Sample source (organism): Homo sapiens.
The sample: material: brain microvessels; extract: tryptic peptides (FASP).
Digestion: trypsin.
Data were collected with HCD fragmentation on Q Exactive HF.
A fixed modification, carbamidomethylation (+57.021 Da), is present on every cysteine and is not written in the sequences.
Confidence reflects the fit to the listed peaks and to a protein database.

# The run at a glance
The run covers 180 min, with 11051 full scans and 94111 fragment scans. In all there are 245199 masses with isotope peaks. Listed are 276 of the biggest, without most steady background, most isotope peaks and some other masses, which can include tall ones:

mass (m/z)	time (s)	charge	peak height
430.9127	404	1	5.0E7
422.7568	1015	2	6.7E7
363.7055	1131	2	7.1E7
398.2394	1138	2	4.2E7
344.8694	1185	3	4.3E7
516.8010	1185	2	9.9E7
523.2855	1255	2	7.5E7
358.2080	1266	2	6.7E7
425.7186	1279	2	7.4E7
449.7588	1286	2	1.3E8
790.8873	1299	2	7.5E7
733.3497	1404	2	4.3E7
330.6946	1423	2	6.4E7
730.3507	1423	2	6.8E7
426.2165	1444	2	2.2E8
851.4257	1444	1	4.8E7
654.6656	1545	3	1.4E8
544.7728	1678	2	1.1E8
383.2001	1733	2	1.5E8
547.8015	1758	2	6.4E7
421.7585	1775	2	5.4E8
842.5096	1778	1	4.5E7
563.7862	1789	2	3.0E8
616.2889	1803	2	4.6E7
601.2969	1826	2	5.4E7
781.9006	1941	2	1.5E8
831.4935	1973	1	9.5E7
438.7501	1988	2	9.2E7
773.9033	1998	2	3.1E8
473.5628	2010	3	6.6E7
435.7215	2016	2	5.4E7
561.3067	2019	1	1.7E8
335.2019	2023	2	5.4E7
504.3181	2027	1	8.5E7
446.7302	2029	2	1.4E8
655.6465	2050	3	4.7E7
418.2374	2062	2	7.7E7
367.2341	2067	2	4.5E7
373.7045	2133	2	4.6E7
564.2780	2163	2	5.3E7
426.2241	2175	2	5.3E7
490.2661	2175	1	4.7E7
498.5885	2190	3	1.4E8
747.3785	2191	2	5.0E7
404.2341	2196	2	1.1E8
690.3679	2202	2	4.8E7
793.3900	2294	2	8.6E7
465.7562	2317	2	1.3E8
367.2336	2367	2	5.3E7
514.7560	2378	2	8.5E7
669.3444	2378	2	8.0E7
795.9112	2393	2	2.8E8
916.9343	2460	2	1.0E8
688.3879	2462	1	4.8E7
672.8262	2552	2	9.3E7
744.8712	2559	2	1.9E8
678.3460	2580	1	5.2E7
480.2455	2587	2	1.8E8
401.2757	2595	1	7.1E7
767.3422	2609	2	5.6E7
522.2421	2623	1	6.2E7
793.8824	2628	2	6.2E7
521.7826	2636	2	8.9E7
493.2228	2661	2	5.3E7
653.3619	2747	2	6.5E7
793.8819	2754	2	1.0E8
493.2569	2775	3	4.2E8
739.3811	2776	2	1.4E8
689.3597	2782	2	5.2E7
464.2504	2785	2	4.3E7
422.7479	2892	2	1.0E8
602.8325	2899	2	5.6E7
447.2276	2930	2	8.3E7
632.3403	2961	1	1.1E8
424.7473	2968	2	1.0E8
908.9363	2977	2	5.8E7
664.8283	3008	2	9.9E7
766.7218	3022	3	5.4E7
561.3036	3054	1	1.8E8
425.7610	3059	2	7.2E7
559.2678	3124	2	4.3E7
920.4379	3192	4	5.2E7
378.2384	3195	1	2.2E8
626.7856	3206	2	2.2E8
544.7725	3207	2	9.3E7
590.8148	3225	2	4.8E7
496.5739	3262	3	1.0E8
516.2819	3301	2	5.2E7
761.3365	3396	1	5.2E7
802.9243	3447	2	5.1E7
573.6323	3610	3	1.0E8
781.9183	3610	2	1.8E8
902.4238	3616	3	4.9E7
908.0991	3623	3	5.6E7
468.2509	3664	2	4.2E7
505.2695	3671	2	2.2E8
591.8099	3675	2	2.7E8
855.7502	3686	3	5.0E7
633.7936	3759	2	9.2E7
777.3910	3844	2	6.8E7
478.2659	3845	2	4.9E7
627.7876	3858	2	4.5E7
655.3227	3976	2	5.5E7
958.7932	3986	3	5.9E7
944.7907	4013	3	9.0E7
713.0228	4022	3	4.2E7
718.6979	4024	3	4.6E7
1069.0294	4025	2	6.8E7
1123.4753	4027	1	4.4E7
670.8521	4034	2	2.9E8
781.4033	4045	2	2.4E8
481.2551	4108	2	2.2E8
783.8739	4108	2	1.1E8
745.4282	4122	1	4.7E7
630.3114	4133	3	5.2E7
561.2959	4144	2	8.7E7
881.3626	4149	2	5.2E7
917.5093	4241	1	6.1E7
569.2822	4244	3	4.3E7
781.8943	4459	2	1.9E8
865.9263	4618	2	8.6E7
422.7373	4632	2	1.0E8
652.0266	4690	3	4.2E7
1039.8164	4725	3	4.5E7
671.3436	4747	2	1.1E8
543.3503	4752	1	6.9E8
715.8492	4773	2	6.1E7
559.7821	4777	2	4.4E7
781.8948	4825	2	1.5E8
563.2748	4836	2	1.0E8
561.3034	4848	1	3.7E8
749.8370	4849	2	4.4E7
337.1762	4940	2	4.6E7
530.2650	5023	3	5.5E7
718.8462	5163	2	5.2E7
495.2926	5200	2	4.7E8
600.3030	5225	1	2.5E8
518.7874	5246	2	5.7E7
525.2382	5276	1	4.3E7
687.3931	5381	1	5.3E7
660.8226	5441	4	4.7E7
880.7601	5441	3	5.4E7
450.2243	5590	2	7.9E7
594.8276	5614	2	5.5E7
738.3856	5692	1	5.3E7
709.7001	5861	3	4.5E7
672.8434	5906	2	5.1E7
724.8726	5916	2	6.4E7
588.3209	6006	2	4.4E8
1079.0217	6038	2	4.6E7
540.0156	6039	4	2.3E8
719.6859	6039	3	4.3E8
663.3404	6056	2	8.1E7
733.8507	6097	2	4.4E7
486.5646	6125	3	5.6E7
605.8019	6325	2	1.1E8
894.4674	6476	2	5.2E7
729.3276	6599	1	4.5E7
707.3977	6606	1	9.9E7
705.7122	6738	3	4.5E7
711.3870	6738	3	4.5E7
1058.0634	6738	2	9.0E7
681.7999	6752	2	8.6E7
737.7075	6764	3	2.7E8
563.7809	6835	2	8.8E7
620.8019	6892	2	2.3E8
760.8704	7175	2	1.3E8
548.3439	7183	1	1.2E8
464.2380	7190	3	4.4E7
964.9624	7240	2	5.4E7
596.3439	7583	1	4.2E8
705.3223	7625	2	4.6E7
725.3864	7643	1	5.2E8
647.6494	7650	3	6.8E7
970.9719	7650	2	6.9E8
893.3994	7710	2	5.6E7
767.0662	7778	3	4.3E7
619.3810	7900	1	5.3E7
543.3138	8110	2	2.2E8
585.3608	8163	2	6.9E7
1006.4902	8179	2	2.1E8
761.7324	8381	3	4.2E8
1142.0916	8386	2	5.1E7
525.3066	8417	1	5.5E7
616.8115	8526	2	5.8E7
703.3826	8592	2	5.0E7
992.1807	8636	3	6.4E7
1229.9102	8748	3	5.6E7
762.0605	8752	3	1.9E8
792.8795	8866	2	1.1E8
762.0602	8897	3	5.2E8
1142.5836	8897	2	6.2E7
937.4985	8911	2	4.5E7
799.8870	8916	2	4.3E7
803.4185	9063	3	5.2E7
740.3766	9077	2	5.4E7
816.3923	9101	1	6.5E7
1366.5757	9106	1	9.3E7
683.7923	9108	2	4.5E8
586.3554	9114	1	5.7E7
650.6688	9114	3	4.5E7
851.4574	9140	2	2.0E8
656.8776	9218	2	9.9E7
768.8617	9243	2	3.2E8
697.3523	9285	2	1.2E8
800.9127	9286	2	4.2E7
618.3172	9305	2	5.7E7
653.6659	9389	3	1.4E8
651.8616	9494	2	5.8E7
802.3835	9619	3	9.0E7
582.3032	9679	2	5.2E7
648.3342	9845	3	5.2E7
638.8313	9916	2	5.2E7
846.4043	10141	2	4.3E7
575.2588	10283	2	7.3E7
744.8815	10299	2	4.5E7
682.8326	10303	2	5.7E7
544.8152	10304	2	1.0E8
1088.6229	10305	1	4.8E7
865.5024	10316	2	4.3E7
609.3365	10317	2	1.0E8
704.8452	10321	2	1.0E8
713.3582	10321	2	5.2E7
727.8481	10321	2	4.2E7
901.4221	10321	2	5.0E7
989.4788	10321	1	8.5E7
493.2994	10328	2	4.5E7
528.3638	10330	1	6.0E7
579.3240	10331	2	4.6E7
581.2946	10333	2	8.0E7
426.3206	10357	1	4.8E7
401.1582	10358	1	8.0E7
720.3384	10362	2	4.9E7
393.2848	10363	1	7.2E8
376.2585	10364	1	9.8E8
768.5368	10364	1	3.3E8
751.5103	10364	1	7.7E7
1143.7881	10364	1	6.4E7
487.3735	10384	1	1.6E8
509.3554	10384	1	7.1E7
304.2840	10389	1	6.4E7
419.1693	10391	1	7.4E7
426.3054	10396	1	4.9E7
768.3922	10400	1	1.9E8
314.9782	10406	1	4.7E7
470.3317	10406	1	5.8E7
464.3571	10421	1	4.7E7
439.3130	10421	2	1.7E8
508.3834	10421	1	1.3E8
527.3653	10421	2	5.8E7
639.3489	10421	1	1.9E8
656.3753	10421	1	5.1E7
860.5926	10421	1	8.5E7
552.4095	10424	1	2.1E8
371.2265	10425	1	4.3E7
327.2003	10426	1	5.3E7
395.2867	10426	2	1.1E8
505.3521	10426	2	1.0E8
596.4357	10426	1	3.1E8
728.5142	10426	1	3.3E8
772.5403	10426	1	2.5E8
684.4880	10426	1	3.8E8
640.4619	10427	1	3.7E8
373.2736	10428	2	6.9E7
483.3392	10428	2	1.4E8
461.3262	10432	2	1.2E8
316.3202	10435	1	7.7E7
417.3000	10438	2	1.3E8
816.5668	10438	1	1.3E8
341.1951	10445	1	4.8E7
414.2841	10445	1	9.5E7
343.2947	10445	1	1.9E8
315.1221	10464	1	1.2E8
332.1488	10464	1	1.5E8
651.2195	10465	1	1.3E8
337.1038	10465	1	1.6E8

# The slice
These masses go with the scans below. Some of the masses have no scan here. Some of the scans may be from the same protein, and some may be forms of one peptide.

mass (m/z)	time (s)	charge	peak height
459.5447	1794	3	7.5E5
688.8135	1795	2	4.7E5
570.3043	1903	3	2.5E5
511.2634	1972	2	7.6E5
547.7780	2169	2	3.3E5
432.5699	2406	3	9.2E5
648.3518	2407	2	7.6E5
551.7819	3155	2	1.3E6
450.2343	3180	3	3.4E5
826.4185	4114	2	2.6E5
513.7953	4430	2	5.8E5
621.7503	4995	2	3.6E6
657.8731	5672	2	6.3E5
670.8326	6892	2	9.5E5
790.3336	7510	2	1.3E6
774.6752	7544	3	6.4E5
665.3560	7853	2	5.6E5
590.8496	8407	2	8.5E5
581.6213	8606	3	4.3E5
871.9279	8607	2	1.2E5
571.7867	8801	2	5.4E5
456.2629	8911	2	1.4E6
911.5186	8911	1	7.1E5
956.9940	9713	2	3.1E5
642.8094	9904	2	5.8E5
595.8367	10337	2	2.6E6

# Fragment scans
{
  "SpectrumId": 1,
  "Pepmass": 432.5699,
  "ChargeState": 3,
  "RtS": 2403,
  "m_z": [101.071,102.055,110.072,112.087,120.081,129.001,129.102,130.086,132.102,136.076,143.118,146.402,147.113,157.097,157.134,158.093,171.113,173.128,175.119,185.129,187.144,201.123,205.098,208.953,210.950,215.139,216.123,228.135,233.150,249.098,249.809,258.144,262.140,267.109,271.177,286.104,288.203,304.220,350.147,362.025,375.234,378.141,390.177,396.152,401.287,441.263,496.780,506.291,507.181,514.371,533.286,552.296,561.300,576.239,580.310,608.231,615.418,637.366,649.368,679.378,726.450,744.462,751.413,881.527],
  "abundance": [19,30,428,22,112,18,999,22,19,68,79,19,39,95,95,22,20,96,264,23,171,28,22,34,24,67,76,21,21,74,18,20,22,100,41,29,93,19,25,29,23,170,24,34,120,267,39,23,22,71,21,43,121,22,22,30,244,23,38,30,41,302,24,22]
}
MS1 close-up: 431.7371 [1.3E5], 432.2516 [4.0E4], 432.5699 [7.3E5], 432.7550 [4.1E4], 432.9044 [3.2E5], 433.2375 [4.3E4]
Suggested sequence: GVEEHETLLLR
Posterior probability: 99%
Interpreted peaks:
129.102  a2
110.072  imm. H
744.462  y6
441.263  y7^2
175.119  y1
615.418  y5
187.144  TL-28 internal
378.141  EEH-18 internal
561.300  b10^2
401.287  y3
267.109  EH internal
157.097  b2
288.203  y2
249.098  EH-18 internal
514.371  y4
215.139  TL internal
552.296  b10-18^2
271.177  y2-17
726.450  y6-18
496.780  y8-18^2
396.152  EEH internal
102.055  imm. E
881.527  y7
112.087  imm. R-17
158.093  y1-17
258.144  a3

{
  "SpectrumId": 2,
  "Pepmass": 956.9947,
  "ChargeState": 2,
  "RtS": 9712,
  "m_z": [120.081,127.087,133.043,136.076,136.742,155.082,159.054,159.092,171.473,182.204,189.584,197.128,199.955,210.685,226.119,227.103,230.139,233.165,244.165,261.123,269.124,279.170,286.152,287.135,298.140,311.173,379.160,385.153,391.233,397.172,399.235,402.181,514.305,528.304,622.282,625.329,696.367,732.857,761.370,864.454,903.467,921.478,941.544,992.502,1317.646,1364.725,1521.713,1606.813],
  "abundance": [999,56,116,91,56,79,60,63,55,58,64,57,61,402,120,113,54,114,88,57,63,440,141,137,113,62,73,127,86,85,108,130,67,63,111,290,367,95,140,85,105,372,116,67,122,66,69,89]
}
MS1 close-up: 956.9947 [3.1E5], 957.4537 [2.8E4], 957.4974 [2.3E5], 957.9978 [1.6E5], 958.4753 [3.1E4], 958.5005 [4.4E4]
Suggested sequence: ERIPEAPAGPPSDFGLFL
Posterior probability: 99%
Interpreted peaks:
120.081  imm. F
279.170  y2
921.478  b9
696.367  b6
625.329  b5
286.152  b2
761.370  b15^2
1317.646  b13
226.119  PAG internal
227.103  PE internal
298.140  PEA internal
399.235  b3
903.467  b9-18
732.857  b14^2
397.172  PPSD internal
864.454  b8
155.082  GP internal
1521.713  b15
992.502  y9
269.124  b2-17
127.087  GP-28 internal

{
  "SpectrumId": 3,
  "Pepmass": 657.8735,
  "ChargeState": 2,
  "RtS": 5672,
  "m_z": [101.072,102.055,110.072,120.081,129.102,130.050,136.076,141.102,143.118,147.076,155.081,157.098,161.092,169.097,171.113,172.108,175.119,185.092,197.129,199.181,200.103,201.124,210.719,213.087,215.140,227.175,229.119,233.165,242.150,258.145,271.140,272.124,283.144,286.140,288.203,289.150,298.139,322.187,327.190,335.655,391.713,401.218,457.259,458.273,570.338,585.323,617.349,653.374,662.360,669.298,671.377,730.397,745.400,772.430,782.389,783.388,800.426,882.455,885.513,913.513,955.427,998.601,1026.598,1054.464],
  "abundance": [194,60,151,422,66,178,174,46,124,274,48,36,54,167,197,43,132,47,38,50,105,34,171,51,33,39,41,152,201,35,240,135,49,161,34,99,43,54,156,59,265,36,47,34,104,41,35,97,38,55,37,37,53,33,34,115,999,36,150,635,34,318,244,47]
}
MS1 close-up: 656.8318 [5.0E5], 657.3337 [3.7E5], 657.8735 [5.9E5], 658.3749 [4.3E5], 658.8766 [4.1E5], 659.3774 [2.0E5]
Suggested sequence: RVAGSVTELIQAA
Posterior probability: 99%
Interpreted peaks:
800.426  b8
913.513  b9
998.601  a10
391.713  b8-18^2
1026.598  b10
271.140  y3-18
101.072  imm. Q
327.190  b7-18^2
885.513  a9
272.124  y3-17
783.388  b8-17
570.338  b6
289.150  y3
653.374  b7-18
102.055  imm. E
161.092  y2
745.400  y7
457.259  b9^2
671.377  b7
772.430  a8

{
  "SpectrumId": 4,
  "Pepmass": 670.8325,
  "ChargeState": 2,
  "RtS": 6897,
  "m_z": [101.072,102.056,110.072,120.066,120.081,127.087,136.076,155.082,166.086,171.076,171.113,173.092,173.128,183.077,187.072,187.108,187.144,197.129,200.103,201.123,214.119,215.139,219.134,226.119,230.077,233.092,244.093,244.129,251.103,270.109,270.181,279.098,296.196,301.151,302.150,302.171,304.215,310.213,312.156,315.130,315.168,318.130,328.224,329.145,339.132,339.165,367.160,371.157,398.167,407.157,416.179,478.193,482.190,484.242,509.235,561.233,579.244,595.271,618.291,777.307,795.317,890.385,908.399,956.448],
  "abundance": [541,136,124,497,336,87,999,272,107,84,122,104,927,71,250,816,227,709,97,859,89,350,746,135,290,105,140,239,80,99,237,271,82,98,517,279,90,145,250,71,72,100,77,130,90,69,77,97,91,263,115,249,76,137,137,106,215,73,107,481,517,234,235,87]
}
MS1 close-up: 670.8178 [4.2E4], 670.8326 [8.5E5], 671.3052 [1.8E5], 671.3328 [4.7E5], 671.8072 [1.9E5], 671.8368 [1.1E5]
Suggested sequence: YDQATDTILTVT
Posterior probability: 99%
Interpreted peaks:
136.076  imm. Y
201.123  y2-18
219.134  y2
101.072  imm. Q
795.317  b7
120.066  y1
777.307  b7-18
302.171  y3-18
279.098  b2
407.157  b3
478.193  b4
908.399  b8
890.385  b8-18
579.244  b5
310.213  TIL-18 internal
102.056  y1-18
416.179  DQAT internal
561.233  b5-18
318.130  TDT internal
301.151  QAT internal
251.103  a2
328.224  TIL internal
315.130  DQA internal

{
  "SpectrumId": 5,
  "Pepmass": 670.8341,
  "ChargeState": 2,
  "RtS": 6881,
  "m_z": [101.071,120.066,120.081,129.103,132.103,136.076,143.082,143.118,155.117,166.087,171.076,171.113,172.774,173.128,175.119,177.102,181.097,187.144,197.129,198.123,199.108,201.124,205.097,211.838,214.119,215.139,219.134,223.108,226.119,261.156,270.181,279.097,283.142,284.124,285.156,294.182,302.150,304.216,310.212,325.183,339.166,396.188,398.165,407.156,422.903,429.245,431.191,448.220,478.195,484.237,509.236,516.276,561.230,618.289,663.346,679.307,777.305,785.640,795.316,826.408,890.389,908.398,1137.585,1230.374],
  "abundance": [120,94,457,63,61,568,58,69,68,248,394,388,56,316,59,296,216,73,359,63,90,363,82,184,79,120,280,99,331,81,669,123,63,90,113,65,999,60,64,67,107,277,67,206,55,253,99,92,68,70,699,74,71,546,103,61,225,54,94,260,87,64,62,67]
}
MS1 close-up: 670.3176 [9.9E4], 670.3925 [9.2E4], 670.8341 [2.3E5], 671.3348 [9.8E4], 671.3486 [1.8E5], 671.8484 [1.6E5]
The same precursor as scan 4 and at about the same time. Recurring here: that scan's b2, b3, b4, b7, b8, y1 and y2.
Suggested sequence: YDQATDTILTVT
Posterior probability: 99%
Interpreted peaks:
136.076  imm. Y
201.124  y2-18
219.134  y2
777.305  b7-18
407.156  b3
279.097  b2
101.071  imm. Q
120.066  y1
795.316  b7
890.389  b8-18
561.230  b5-18
478.195  b4
908.398  b8

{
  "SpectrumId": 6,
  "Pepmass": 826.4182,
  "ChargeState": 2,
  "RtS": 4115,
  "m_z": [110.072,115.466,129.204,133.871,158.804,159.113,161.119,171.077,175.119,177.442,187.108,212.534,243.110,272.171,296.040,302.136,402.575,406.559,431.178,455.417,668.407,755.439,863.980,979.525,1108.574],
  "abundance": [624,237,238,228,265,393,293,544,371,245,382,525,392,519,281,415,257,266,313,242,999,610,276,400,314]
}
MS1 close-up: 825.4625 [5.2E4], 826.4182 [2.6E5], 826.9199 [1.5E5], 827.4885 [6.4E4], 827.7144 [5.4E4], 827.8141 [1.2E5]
Suggested sequence: SVDELESHSPLSVPR
Posterior probability: 99%
Interpreted peaks:
668.407  y6
110.072  imm. H
755.439  y7
272.171  y2
302.136  b3
979.525  y9
159.113  a2
187.108  b2
175.119  y1
1108.574  y10
431.178  b4

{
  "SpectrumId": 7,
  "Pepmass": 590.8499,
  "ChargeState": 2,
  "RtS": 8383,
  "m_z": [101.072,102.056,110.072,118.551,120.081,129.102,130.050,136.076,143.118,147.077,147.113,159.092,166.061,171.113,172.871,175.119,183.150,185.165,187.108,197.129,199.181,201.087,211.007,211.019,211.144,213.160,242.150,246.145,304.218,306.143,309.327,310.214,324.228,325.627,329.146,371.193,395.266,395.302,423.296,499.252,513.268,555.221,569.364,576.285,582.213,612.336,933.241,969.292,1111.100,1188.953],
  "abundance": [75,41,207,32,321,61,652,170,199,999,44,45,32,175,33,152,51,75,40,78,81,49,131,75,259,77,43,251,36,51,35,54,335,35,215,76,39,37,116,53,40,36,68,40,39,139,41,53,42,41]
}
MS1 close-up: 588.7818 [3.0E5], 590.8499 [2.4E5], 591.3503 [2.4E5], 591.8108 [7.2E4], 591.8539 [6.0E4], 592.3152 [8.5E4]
Suggested sequence: AVAEQIPLLVQ
Posterior probability: 99%
Interpreted peaks:
147.077  y1
130.050  y1-17
324.228  IPL internal
211.144  IP internal
246.145  y2
329.146  AEQ internal
143.118  a2
171.113  b2
612.336  b6
423.296  PLLV internal
213.160  LV internal
371.193  b4
101.072  imm. Q
185.165  LV-28 internal
569.364  y5
499.252  b5
183.150  IP-28 internal
201.087  AE internal
242.150  b3
102.056  imm. E

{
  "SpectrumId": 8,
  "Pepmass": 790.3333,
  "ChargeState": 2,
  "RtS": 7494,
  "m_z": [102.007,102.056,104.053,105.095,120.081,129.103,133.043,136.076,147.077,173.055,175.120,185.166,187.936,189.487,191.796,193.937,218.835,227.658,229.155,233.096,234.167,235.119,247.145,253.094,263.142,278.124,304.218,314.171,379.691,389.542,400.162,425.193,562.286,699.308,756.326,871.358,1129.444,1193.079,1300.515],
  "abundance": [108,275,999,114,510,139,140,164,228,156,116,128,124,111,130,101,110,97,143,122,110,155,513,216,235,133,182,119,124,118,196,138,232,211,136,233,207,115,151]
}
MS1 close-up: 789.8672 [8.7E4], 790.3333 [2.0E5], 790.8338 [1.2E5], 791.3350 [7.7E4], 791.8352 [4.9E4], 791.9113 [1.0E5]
Suggested sequence: DHFGLEGDEESTML
Posterior probability: 99%
Interpreted peaks:
104.053  imm. M
120.081  imm. F
102.056  imm. E
263.142  y2
871.358  b8
253.094  b2
699.308  b6
1129.444  b10
400.162  b3
756.326  b7

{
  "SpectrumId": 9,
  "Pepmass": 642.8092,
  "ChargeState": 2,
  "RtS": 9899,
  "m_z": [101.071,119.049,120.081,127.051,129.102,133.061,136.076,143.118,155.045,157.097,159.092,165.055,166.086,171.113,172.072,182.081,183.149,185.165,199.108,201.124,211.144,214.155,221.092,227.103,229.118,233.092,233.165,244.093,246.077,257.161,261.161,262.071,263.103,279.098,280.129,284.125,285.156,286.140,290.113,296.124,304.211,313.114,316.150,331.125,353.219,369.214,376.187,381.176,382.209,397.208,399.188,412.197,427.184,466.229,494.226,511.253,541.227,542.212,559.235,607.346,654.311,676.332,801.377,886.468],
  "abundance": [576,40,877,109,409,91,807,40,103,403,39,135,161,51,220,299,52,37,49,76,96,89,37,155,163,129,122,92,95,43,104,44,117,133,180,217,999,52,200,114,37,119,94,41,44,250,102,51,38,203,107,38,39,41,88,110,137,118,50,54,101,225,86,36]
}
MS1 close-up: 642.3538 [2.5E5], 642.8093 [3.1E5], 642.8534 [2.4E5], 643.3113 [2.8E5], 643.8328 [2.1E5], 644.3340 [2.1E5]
Suggested sequence: QDSIDLFLGNY
Posterior probability: 99%
Interpreted peaks:
285.156  LGN internal
120.081  imm. F
136.076  imm. Y
101.071  a1
182.081  y1
541.227  b5-18
279.098  y2-17
313.114  b3-18
542.212  b5-17
296.124  y2
376.187  DLF internal
654.311  b6-18
316.150  DSI internal
244.093  b2
801.377  b7-18
559.235  b5
466.229  y4
331.125  b3
427.184  b4-17

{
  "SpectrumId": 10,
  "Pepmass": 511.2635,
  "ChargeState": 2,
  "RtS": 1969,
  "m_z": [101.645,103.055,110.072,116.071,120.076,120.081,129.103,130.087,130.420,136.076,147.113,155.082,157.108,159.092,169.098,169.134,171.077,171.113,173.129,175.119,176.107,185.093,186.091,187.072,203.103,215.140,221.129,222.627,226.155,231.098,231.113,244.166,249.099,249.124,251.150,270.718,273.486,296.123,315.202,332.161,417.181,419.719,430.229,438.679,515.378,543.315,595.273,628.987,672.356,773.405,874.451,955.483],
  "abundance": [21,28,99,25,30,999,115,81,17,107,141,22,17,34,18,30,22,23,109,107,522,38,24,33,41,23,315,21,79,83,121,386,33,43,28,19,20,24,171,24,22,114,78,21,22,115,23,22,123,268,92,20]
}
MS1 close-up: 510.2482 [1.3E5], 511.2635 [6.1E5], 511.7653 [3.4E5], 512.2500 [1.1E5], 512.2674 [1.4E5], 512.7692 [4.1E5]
Suggested sequence: FTTEIDAPK
Posterior probability: 99%
Interpreted peaks:
120.081  imm. F
244.166  y2
221.129  a2
773.405  y7
315.202  y3
147.113  y1
672.356  y6
231.113  b2-18
543.315  y5
129.103  y1-18
874.451  y8
231.098  TE internal
130.087  y1-17
226.155  y2-18
430.229  y4
249.124  b2
203.103  TT internal
185.093  TT-18 internal
187.072  DA internal
332.161  b3-18
169.098  AP internal

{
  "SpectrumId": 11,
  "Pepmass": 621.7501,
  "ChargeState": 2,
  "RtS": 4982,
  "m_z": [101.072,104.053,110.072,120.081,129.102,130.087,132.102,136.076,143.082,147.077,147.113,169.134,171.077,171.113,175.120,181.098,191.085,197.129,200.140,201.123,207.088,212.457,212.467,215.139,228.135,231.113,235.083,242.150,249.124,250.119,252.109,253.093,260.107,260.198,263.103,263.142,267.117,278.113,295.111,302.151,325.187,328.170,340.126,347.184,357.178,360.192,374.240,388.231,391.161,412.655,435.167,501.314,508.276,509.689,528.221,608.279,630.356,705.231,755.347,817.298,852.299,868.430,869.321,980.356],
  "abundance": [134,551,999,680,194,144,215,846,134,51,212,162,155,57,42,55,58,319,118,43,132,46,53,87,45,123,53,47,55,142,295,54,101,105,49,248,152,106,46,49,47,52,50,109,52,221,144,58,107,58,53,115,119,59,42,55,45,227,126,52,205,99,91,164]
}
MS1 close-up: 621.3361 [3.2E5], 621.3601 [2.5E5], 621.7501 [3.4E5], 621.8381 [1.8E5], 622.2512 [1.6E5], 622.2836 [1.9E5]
Suggested sequence: YCEHDFQML
Posterior probability: 55%
Interpreted peaks:
110.072  imm. H
136.076  imm. Y
120.081  imm. F
104.053  imm. M
263.142  y2
705.231  b5
132.102  y1
852.299  b6
980.356  b7
101.072  imm. Q
391.161  DFQ internal
260.107  QM internal
253.093  HD internal
263.103  DF internal
528.221  HDFQ internal

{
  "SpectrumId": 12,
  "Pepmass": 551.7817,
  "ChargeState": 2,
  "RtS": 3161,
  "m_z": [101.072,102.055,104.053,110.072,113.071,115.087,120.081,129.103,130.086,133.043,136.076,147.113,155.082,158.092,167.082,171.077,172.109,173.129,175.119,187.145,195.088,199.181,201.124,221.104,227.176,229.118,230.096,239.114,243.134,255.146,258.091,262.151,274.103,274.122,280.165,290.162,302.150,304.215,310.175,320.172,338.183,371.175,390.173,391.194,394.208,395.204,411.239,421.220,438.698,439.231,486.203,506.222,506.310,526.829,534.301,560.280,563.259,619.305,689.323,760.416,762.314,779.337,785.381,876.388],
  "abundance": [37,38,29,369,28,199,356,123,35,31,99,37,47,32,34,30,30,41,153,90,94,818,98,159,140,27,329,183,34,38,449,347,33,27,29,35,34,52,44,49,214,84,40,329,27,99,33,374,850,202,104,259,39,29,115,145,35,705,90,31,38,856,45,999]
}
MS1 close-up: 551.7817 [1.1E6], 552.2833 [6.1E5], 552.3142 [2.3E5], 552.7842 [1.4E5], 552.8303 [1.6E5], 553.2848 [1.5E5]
Suggested sequence: LLPCLDESR
Posterior probability: 99%
Interpreted peaks:
876.388  y7
779.337  y6
438.698  y7^2
199.181  a2
619.305  y5
258.091  PC internal
262.151  y2
391.194  y3
230.096  PC-28 internal
506.222  y4
175.119  y1
227.176  b2
486.203  PCLD internal
201.124  LD-28 internal
371.175  LPC internal
390.173  y6^2
762.314  y6-17
102.055  imm. E
158.092  y1-17
133.043  imm. C(cam)
274.122  CL internal
229.118  LD internal

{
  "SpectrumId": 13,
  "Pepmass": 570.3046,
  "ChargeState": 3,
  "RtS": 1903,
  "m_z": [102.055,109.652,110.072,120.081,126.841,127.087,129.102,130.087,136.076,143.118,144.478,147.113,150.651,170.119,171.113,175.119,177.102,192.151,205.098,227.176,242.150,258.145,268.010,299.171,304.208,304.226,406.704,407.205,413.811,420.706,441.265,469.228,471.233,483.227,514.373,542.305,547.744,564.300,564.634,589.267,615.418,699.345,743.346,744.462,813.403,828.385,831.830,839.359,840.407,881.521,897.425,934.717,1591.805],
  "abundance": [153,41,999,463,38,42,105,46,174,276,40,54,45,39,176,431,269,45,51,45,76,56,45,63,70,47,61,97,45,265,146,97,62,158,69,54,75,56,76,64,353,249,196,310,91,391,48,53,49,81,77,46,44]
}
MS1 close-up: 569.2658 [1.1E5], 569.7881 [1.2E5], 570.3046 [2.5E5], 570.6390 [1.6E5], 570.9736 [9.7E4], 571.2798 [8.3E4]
Relative to scan 1, this peptide measures about 413.20 Da heavier. Recurring here: that scan's y1, y4, y5, y6, y7 and y7^2.
Suggested sequence: REQGVEEHETLLLR
Posterior probability: 99%
Interpreted peaks:
110.072  imm. H
175.119  y1
828.385  b7
615.418  y5
744.462  y6
699.345  b6
483.227  b8^2
102.055  imm. E
441.265  y7^2
881.521  y7
564.634  precursor-17^3
547.744  b9^2
514.373  y4
589.267  b10-18^2
471.233  b4
564.300  precursor-18^3
227.176  LL internal

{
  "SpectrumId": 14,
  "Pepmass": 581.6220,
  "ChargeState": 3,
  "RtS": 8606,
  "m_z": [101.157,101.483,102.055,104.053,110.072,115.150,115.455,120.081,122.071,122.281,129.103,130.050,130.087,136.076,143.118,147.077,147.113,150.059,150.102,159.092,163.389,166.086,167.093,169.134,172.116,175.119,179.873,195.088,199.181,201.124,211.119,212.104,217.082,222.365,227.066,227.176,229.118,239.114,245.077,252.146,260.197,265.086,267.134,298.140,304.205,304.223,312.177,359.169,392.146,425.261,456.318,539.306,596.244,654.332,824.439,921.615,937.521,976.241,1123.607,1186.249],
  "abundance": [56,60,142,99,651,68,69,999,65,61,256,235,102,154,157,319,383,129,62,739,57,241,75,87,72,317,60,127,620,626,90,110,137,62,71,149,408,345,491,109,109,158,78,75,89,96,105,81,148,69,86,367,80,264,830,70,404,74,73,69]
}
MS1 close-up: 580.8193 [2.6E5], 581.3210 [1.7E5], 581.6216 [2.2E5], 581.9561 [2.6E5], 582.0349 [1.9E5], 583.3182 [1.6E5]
Suggested sequence: VEDEFWLGLDNIHR
Posterior probability: 99%
Interpreted peaks:
120.081  imm. F
824.439  y7
159.092  imm. W
110.072  imm. H
201.124  a2
245.077  ED internal
229.118  b2
937.521  y8
539.306  y4
175.119  y1
654.332  y5
392.146  DEF internal
102.055  imm. E
217.082  ED-28 internal
312.177  y2
1123.607  y9
227.066  ED-18 internal
425.261  y3

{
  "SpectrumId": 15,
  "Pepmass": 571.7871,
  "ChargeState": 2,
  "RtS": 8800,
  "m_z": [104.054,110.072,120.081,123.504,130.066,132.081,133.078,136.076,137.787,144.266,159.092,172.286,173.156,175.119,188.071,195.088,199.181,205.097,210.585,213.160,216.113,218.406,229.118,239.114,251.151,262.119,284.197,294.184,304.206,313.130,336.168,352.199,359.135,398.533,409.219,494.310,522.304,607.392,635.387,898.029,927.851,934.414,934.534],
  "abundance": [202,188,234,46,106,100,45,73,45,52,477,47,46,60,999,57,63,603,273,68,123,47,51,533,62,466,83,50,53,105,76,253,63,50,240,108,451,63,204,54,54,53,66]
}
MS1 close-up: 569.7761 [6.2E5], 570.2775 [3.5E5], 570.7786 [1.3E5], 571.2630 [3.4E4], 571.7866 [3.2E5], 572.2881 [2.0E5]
Suggested sequence: THLGLIMDGW
Posterior probability: 99%
Interpreted peaks:
205.097  y1
239.114  b2
159.092  imm. W
262.119  y2
522.304  b5
352.199  b3
409.219  b4
635.387  b6
104.054  imm. M
110.072  imm. H
494.310  a5
284.197  LGL internal
359.135  y3-18
607.392  a6
251.151  HL internal

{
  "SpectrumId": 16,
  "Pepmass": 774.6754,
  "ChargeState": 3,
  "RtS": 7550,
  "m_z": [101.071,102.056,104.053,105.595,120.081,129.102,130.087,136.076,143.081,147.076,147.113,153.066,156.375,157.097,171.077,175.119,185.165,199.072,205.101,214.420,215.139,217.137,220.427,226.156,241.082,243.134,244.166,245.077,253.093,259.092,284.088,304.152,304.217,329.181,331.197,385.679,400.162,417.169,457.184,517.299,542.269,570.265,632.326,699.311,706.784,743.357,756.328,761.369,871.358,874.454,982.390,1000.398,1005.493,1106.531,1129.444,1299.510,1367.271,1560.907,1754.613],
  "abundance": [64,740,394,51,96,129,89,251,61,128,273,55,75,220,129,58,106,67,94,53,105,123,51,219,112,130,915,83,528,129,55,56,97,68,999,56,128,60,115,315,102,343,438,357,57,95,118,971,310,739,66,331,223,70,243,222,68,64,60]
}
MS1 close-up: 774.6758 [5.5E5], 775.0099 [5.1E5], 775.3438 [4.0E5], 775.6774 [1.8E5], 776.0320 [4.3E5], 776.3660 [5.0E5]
Against scan 8, this peptide measures about 742.35 Da heavier. Shared peaks include scan 8's b2, b3, b6, b7, b8 and b10. Shifted by that mass: scan 8's y2 to 1005.493 (y9 here).
Suggested sequence: DHFGLEGDEESTMLEDSVSPK
Posterior probability: 99%
Interpreted peaks:
331.197  y3
761.369  y7
244.166  y2
102.056  imm. E
874.454  y8
253.093  b2
632.326  y6
104.053  imm. M
699.311  b6
570.265  b5
1000.398  b9
517.299  y5
871.358  b8
147.113  y1
1129.444  b10
1005.493  y9
1299.510  b12-18
157.097  y3-18^2
226.156  y2-18
243.134  LE internal
259.092  EE internal
129.102  y1-18
400.162  b3
756.328  b7
457.184  b4
241.082  EE-18 internal
215.139  LE-28 internal
542.269  a5
120.081  imm. F
743.357  y7-18
130.087  y1-17
245.077  DE internal
1106.531  y10
982.390  b9-18

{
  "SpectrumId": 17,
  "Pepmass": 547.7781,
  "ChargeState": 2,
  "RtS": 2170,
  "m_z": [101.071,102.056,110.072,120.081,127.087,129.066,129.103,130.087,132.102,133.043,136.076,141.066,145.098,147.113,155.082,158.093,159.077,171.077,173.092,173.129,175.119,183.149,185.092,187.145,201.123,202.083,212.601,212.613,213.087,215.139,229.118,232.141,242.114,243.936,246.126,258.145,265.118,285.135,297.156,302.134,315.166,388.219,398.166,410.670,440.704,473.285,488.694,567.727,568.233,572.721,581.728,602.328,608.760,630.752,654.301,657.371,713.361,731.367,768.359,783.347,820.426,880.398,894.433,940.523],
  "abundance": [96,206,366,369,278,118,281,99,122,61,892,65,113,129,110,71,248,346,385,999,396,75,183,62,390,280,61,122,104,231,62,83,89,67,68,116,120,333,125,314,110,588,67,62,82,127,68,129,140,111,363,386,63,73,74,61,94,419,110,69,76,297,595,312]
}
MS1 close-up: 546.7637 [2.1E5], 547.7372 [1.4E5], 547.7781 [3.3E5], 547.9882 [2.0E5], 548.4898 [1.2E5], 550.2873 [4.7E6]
Suggested sequence: SLYEEQLGR
Posterior probability: 99%
Interpreted peaks:
173.129  a2
136.076  imm. Y
894.433  y7
731.367  y6
175.119  y1
201.123  b2
602.328  y5
102.056  imm. E
473.285  y4
101.071  imm. Q
713.361  y6-18
232.141  y2
158.093  y1-17

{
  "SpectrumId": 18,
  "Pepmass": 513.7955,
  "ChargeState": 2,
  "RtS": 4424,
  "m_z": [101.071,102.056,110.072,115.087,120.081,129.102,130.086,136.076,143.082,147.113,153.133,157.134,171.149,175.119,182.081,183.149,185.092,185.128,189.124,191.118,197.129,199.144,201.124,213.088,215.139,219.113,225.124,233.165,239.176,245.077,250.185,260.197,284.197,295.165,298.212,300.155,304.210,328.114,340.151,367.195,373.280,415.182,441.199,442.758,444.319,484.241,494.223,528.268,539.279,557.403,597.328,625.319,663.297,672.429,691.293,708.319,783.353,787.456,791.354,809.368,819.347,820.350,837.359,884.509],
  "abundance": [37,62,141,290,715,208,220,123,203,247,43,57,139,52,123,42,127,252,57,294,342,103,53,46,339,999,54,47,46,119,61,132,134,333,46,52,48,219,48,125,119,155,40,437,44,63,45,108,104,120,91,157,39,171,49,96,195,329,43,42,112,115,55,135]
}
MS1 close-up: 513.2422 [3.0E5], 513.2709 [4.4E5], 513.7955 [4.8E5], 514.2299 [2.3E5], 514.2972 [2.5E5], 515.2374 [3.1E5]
Suggested sequence: AAPDDLALLK
Posterior probability: 99%
Interpreted peaks:
442.758  y8^2
787.456  y7
115.087  a2
147.113  y1
130.086  y1-17
328.114  PDD internal
129.102  y1-18
143.082  b2
672.429  y6
625.319  PDDLAL internal
415.182  DDLA internal
884.509  y8
260.197  y2
557.403  y5
373.280  y3
300.155  DLA internal
298.212  LAL internal
444.319  y4
441.199  PDDL internal

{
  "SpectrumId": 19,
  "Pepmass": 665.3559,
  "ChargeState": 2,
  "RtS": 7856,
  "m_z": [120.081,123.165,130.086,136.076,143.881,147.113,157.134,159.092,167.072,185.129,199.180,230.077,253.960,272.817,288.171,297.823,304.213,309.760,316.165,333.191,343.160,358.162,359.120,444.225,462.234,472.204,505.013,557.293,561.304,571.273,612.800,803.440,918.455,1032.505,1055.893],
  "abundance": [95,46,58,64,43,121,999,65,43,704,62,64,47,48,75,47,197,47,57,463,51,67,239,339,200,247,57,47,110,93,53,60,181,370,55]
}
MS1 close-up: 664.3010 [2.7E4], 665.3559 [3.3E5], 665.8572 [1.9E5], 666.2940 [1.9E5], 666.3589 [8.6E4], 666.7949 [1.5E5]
Suggested sequence: ALINDELVEWK
Posterior probability: 99%
Interpreted peaks:
157.134  a2
185.129  b2
333.191  y2
1032.505  y8
444.225  y3-18
472.204  INDE internal
359.120  NDE internal
462.234  y3
918.455  y7
147.113  y1
561.304  y4
358.162  DEL internal
159.092  imm. W
230.077  ND internal
803.440  y6
130.086  y1-17
316.165  y2-17
343.160  IND internal

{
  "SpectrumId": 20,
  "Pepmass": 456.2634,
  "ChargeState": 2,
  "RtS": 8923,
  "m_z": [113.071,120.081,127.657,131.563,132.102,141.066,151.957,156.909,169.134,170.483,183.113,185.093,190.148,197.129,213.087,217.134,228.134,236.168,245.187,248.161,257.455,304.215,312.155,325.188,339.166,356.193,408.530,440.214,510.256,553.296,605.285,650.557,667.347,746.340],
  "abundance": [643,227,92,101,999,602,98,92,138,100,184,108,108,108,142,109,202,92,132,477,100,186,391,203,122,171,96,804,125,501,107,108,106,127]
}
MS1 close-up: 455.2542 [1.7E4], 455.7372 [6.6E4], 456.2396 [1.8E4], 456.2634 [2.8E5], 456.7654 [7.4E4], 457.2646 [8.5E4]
Suggested sequence: DPVQLNLL
Posterior probability: 99%
Interpreted peaks:
132.102  y1
440.214  b4
553.296  b5
312.155  b3
325.188  PVQ internal
228.134  VQ internal
356.193  QLN internal
213.087  b2
169.134  PV-28 internal
245.187  y2
197.129  PV internal
185.093  a2
667.347  b6

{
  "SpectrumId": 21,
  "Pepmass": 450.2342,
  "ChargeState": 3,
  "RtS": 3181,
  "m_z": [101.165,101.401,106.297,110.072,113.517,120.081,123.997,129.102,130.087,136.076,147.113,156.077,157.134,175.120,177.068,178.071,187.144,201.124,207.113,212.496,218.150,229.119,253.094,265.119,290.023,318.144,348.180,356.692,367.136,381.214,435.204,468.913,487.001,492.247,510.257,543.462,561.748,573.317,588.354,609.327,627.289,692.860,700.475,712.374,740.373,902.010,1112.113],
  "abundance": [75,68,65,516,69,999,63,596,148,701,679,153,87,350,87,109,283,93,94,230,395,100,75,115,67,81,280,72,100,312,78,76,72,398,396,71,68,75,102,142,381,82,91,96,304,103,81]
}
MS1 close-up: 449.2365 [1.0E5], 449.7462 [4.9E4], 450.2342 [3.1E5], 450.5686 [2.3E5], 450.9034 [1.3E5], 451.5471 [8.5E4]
Suggested sequence: FLHDNIVEYAK
Posterior probability: 99%
Interpreted peaks:
120.081  imm. F
136.076  imm. Y
147.113  y1
129.102  y1-18
110.072  imm. H
492.247  y4-18
510.257  y4
218.150  y2
627.289  b5
381.214  y3
740.373  b6
130.087  y1-17
609.327  y5
367.136  HDN internal
229.119  VE internal
712.374  a6
201.124  y2-17
253.094  HD internal

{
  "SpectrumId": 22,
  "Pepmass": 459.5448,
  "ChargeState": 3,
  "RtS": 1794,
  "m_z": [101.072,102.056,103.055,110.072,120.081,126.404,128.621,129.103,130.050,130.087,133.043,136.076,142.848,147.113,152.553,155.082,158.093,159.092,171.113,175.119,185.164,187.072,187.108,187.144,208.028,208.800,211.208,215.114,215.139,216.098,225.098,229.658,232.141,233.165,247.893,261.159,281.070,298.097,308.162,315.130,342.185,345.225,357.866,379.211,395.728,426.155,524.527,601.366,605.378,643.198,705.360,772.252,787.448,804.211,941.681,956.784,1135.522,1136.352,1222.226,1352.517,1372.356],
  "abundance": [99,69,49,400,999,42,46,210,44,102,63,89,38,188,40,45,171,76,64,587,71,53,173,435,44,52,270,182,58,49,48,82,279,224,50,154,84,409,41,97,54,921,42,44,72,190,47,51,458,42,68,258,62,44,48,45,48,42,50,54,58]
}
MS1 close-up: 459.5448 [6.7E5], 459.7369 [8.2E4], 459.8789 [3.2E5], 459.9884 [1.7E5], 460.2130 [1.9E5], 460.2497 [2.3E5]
Suggested sequence: CHQCGEFIIGR
Posterior probability: 99%
Interpreted peaks:
120.081  imm. F
345.225  y3
175.119  y1
605.378  y5
298.097  b2
110.072  imm. H
232.141  y2
772.252  b6
233.165  FI-28 internal
426.155  b3
215.114  y2-17
158.093  y1-17
261.159  FI internal
101.072  imm. Q
229.658  y4^2
102.056  imm. E
171.113  IG internal
133.043  a1
187.072  GE internal

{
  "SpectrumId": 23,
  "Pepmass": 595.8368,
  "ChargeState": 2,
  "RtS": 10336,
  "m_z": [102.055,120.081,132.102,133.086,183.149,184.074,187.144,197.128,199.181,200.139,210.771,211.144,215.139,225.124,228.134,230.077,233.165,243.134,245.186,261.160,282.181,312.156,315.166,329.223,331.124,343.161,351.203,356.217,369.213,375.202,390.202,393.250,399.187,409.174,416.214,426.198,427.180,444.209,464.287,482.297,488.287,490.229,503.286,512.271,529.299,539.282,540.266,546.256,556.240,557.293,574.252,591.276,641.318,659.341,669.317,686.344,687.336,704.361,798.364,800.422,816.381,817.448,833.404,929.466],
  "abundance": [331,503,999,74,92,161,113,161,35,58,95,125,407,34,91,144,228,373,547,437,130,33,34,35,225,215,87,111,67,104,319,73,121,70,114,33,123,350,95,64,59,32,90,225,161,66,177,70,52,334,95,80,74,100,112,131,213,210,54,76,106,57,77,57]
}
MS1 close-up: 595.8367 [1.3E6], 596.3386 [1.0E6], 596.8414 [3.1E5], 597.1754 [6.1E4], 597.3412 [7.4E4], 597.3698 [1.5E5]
Suggested sequence: LTDNIFLEIL
Posterior probability: 99%
Interpreted peaks:
132.102  y1
245.186  y2
120.081  imm. F
261.160  IF internal
215.139  b2
243.134  LE internal
444.209  b4
557.293  b5
102.055  imm. E
390.202  FLE internal
233.165  IF-28 internal
331.124  TDN internal
343.161  DNI internal
687.336  b6-17
704.361  b6
540.266  b5-17
197.128  b2-18
529.299  a5
230.077  DN internal
686.344  b6-18
427.180  b4-17
416.214  a4
187.144  a2
356.217  y3-18
375.202  NIF internal
228.134  NI internal
503.286  IFLE internal
800.422  b7-17
539.282  b5-18
488.287  NIFL internal
200.139  NI-28 internal
929.466  b8-17
817.448  b7
225.124  LE-18 internal
426.198  b4-18
312.156  b3-18
490.229  DNIF internal

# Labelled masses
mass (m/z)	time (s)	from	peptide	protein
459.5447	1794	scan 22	CHQCGEFIIGR	LIMS1 (or a close relative)
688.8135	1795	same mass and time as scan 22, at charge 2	CHQCGEFIIGR	LIMS1 (or a close relative)
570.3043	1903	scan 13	REQGVEEHETLLLR	TLN1
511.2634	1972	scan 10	FTTEIDAPK	TNR
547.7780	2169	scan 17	SLYEEQLGR	SMS
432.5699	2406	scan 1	GVEEHETLLLR	TLN1
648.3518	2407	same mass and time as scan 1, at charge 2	GVEEHETLLLR	TLN1
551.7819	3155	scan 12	LLPCLDESR	SAMHD1
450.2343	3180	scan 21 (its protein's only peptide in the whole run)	FLHDNIVEYAK	ETNPPL (rests on one peptide)
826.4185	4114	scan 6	SVDELESHSPLSVPR	SACM1L
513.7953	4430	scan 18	AAPDDLALLK	MTDH
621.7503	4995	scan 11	YCEHDFQML (uncertain)	LIMS1 (or a close relative), if the peptide is right
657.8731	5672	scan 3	RVAGSVTELIQAA	TLN1
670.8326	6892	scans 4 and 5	YDQATDTILTVT	TLN1
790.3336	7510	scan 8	DHFGLEGDEESTML	TLN1
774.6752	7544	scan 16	DHFGLEGDEESTMLEDSVSPK	TLN1
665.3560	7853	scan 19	ALINDELVEWK	STAT1
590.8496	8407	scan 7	AVAEQIPLLVQ	TLN1
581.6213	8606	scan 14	VEDEFWLGLDNIHR	TNR
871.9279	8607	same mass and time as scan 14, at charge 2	VEDEFWLGLDNIHR	TNR
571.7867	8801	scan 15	THLGLIMDGW	SACM1L
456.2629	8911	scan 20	DPVQLNLL	TLN1 (or a close relative)
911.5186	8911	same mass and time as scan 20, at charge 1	DPVQLNLL	TLN1 (or a close relative)
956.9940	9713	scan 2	ERIPEAPAGPPSDFGLFL	TLN1
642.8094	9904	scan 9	QDSIDLFLGNY	SACM1L
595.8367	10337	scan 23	LTDNIFLEIL	SAMHD1

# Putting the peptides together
- Scans 1, 2, 3, 4, 5, 7, 8, 13, 16 and 20: 9 peptides of Talin-1 (TLN1, Q9Y490). These scans cover residues 34-51, 181-194, 208-215, 407-427, 798-809, 958-968 and 2275-2287 of its 2541 residues. 1 of the peptides could also come from a close relative.
- Scans 6, 9 and 15: 3 peptides of Phosphatidylinositol-3-phosphatase SAC1 (SACM1L, Q9NTJ5). These scans cover residues 466-475 and 492-517 of its 587 residues.
- Scans 10 and 14: 2 peptides of Tenascin-R (TNR, Q92752). These scans cover residues 590-598 and 1204-1217 of its 1358 residues.
- Scans 12 and 23: 2 peptides of Deoxynucleoside triphosphate triphosphohydrolase SAMHD1 (SAMHD1, Q9Y3Z3). These scans cover residues 77-85 and 422-431 of its 626 residues.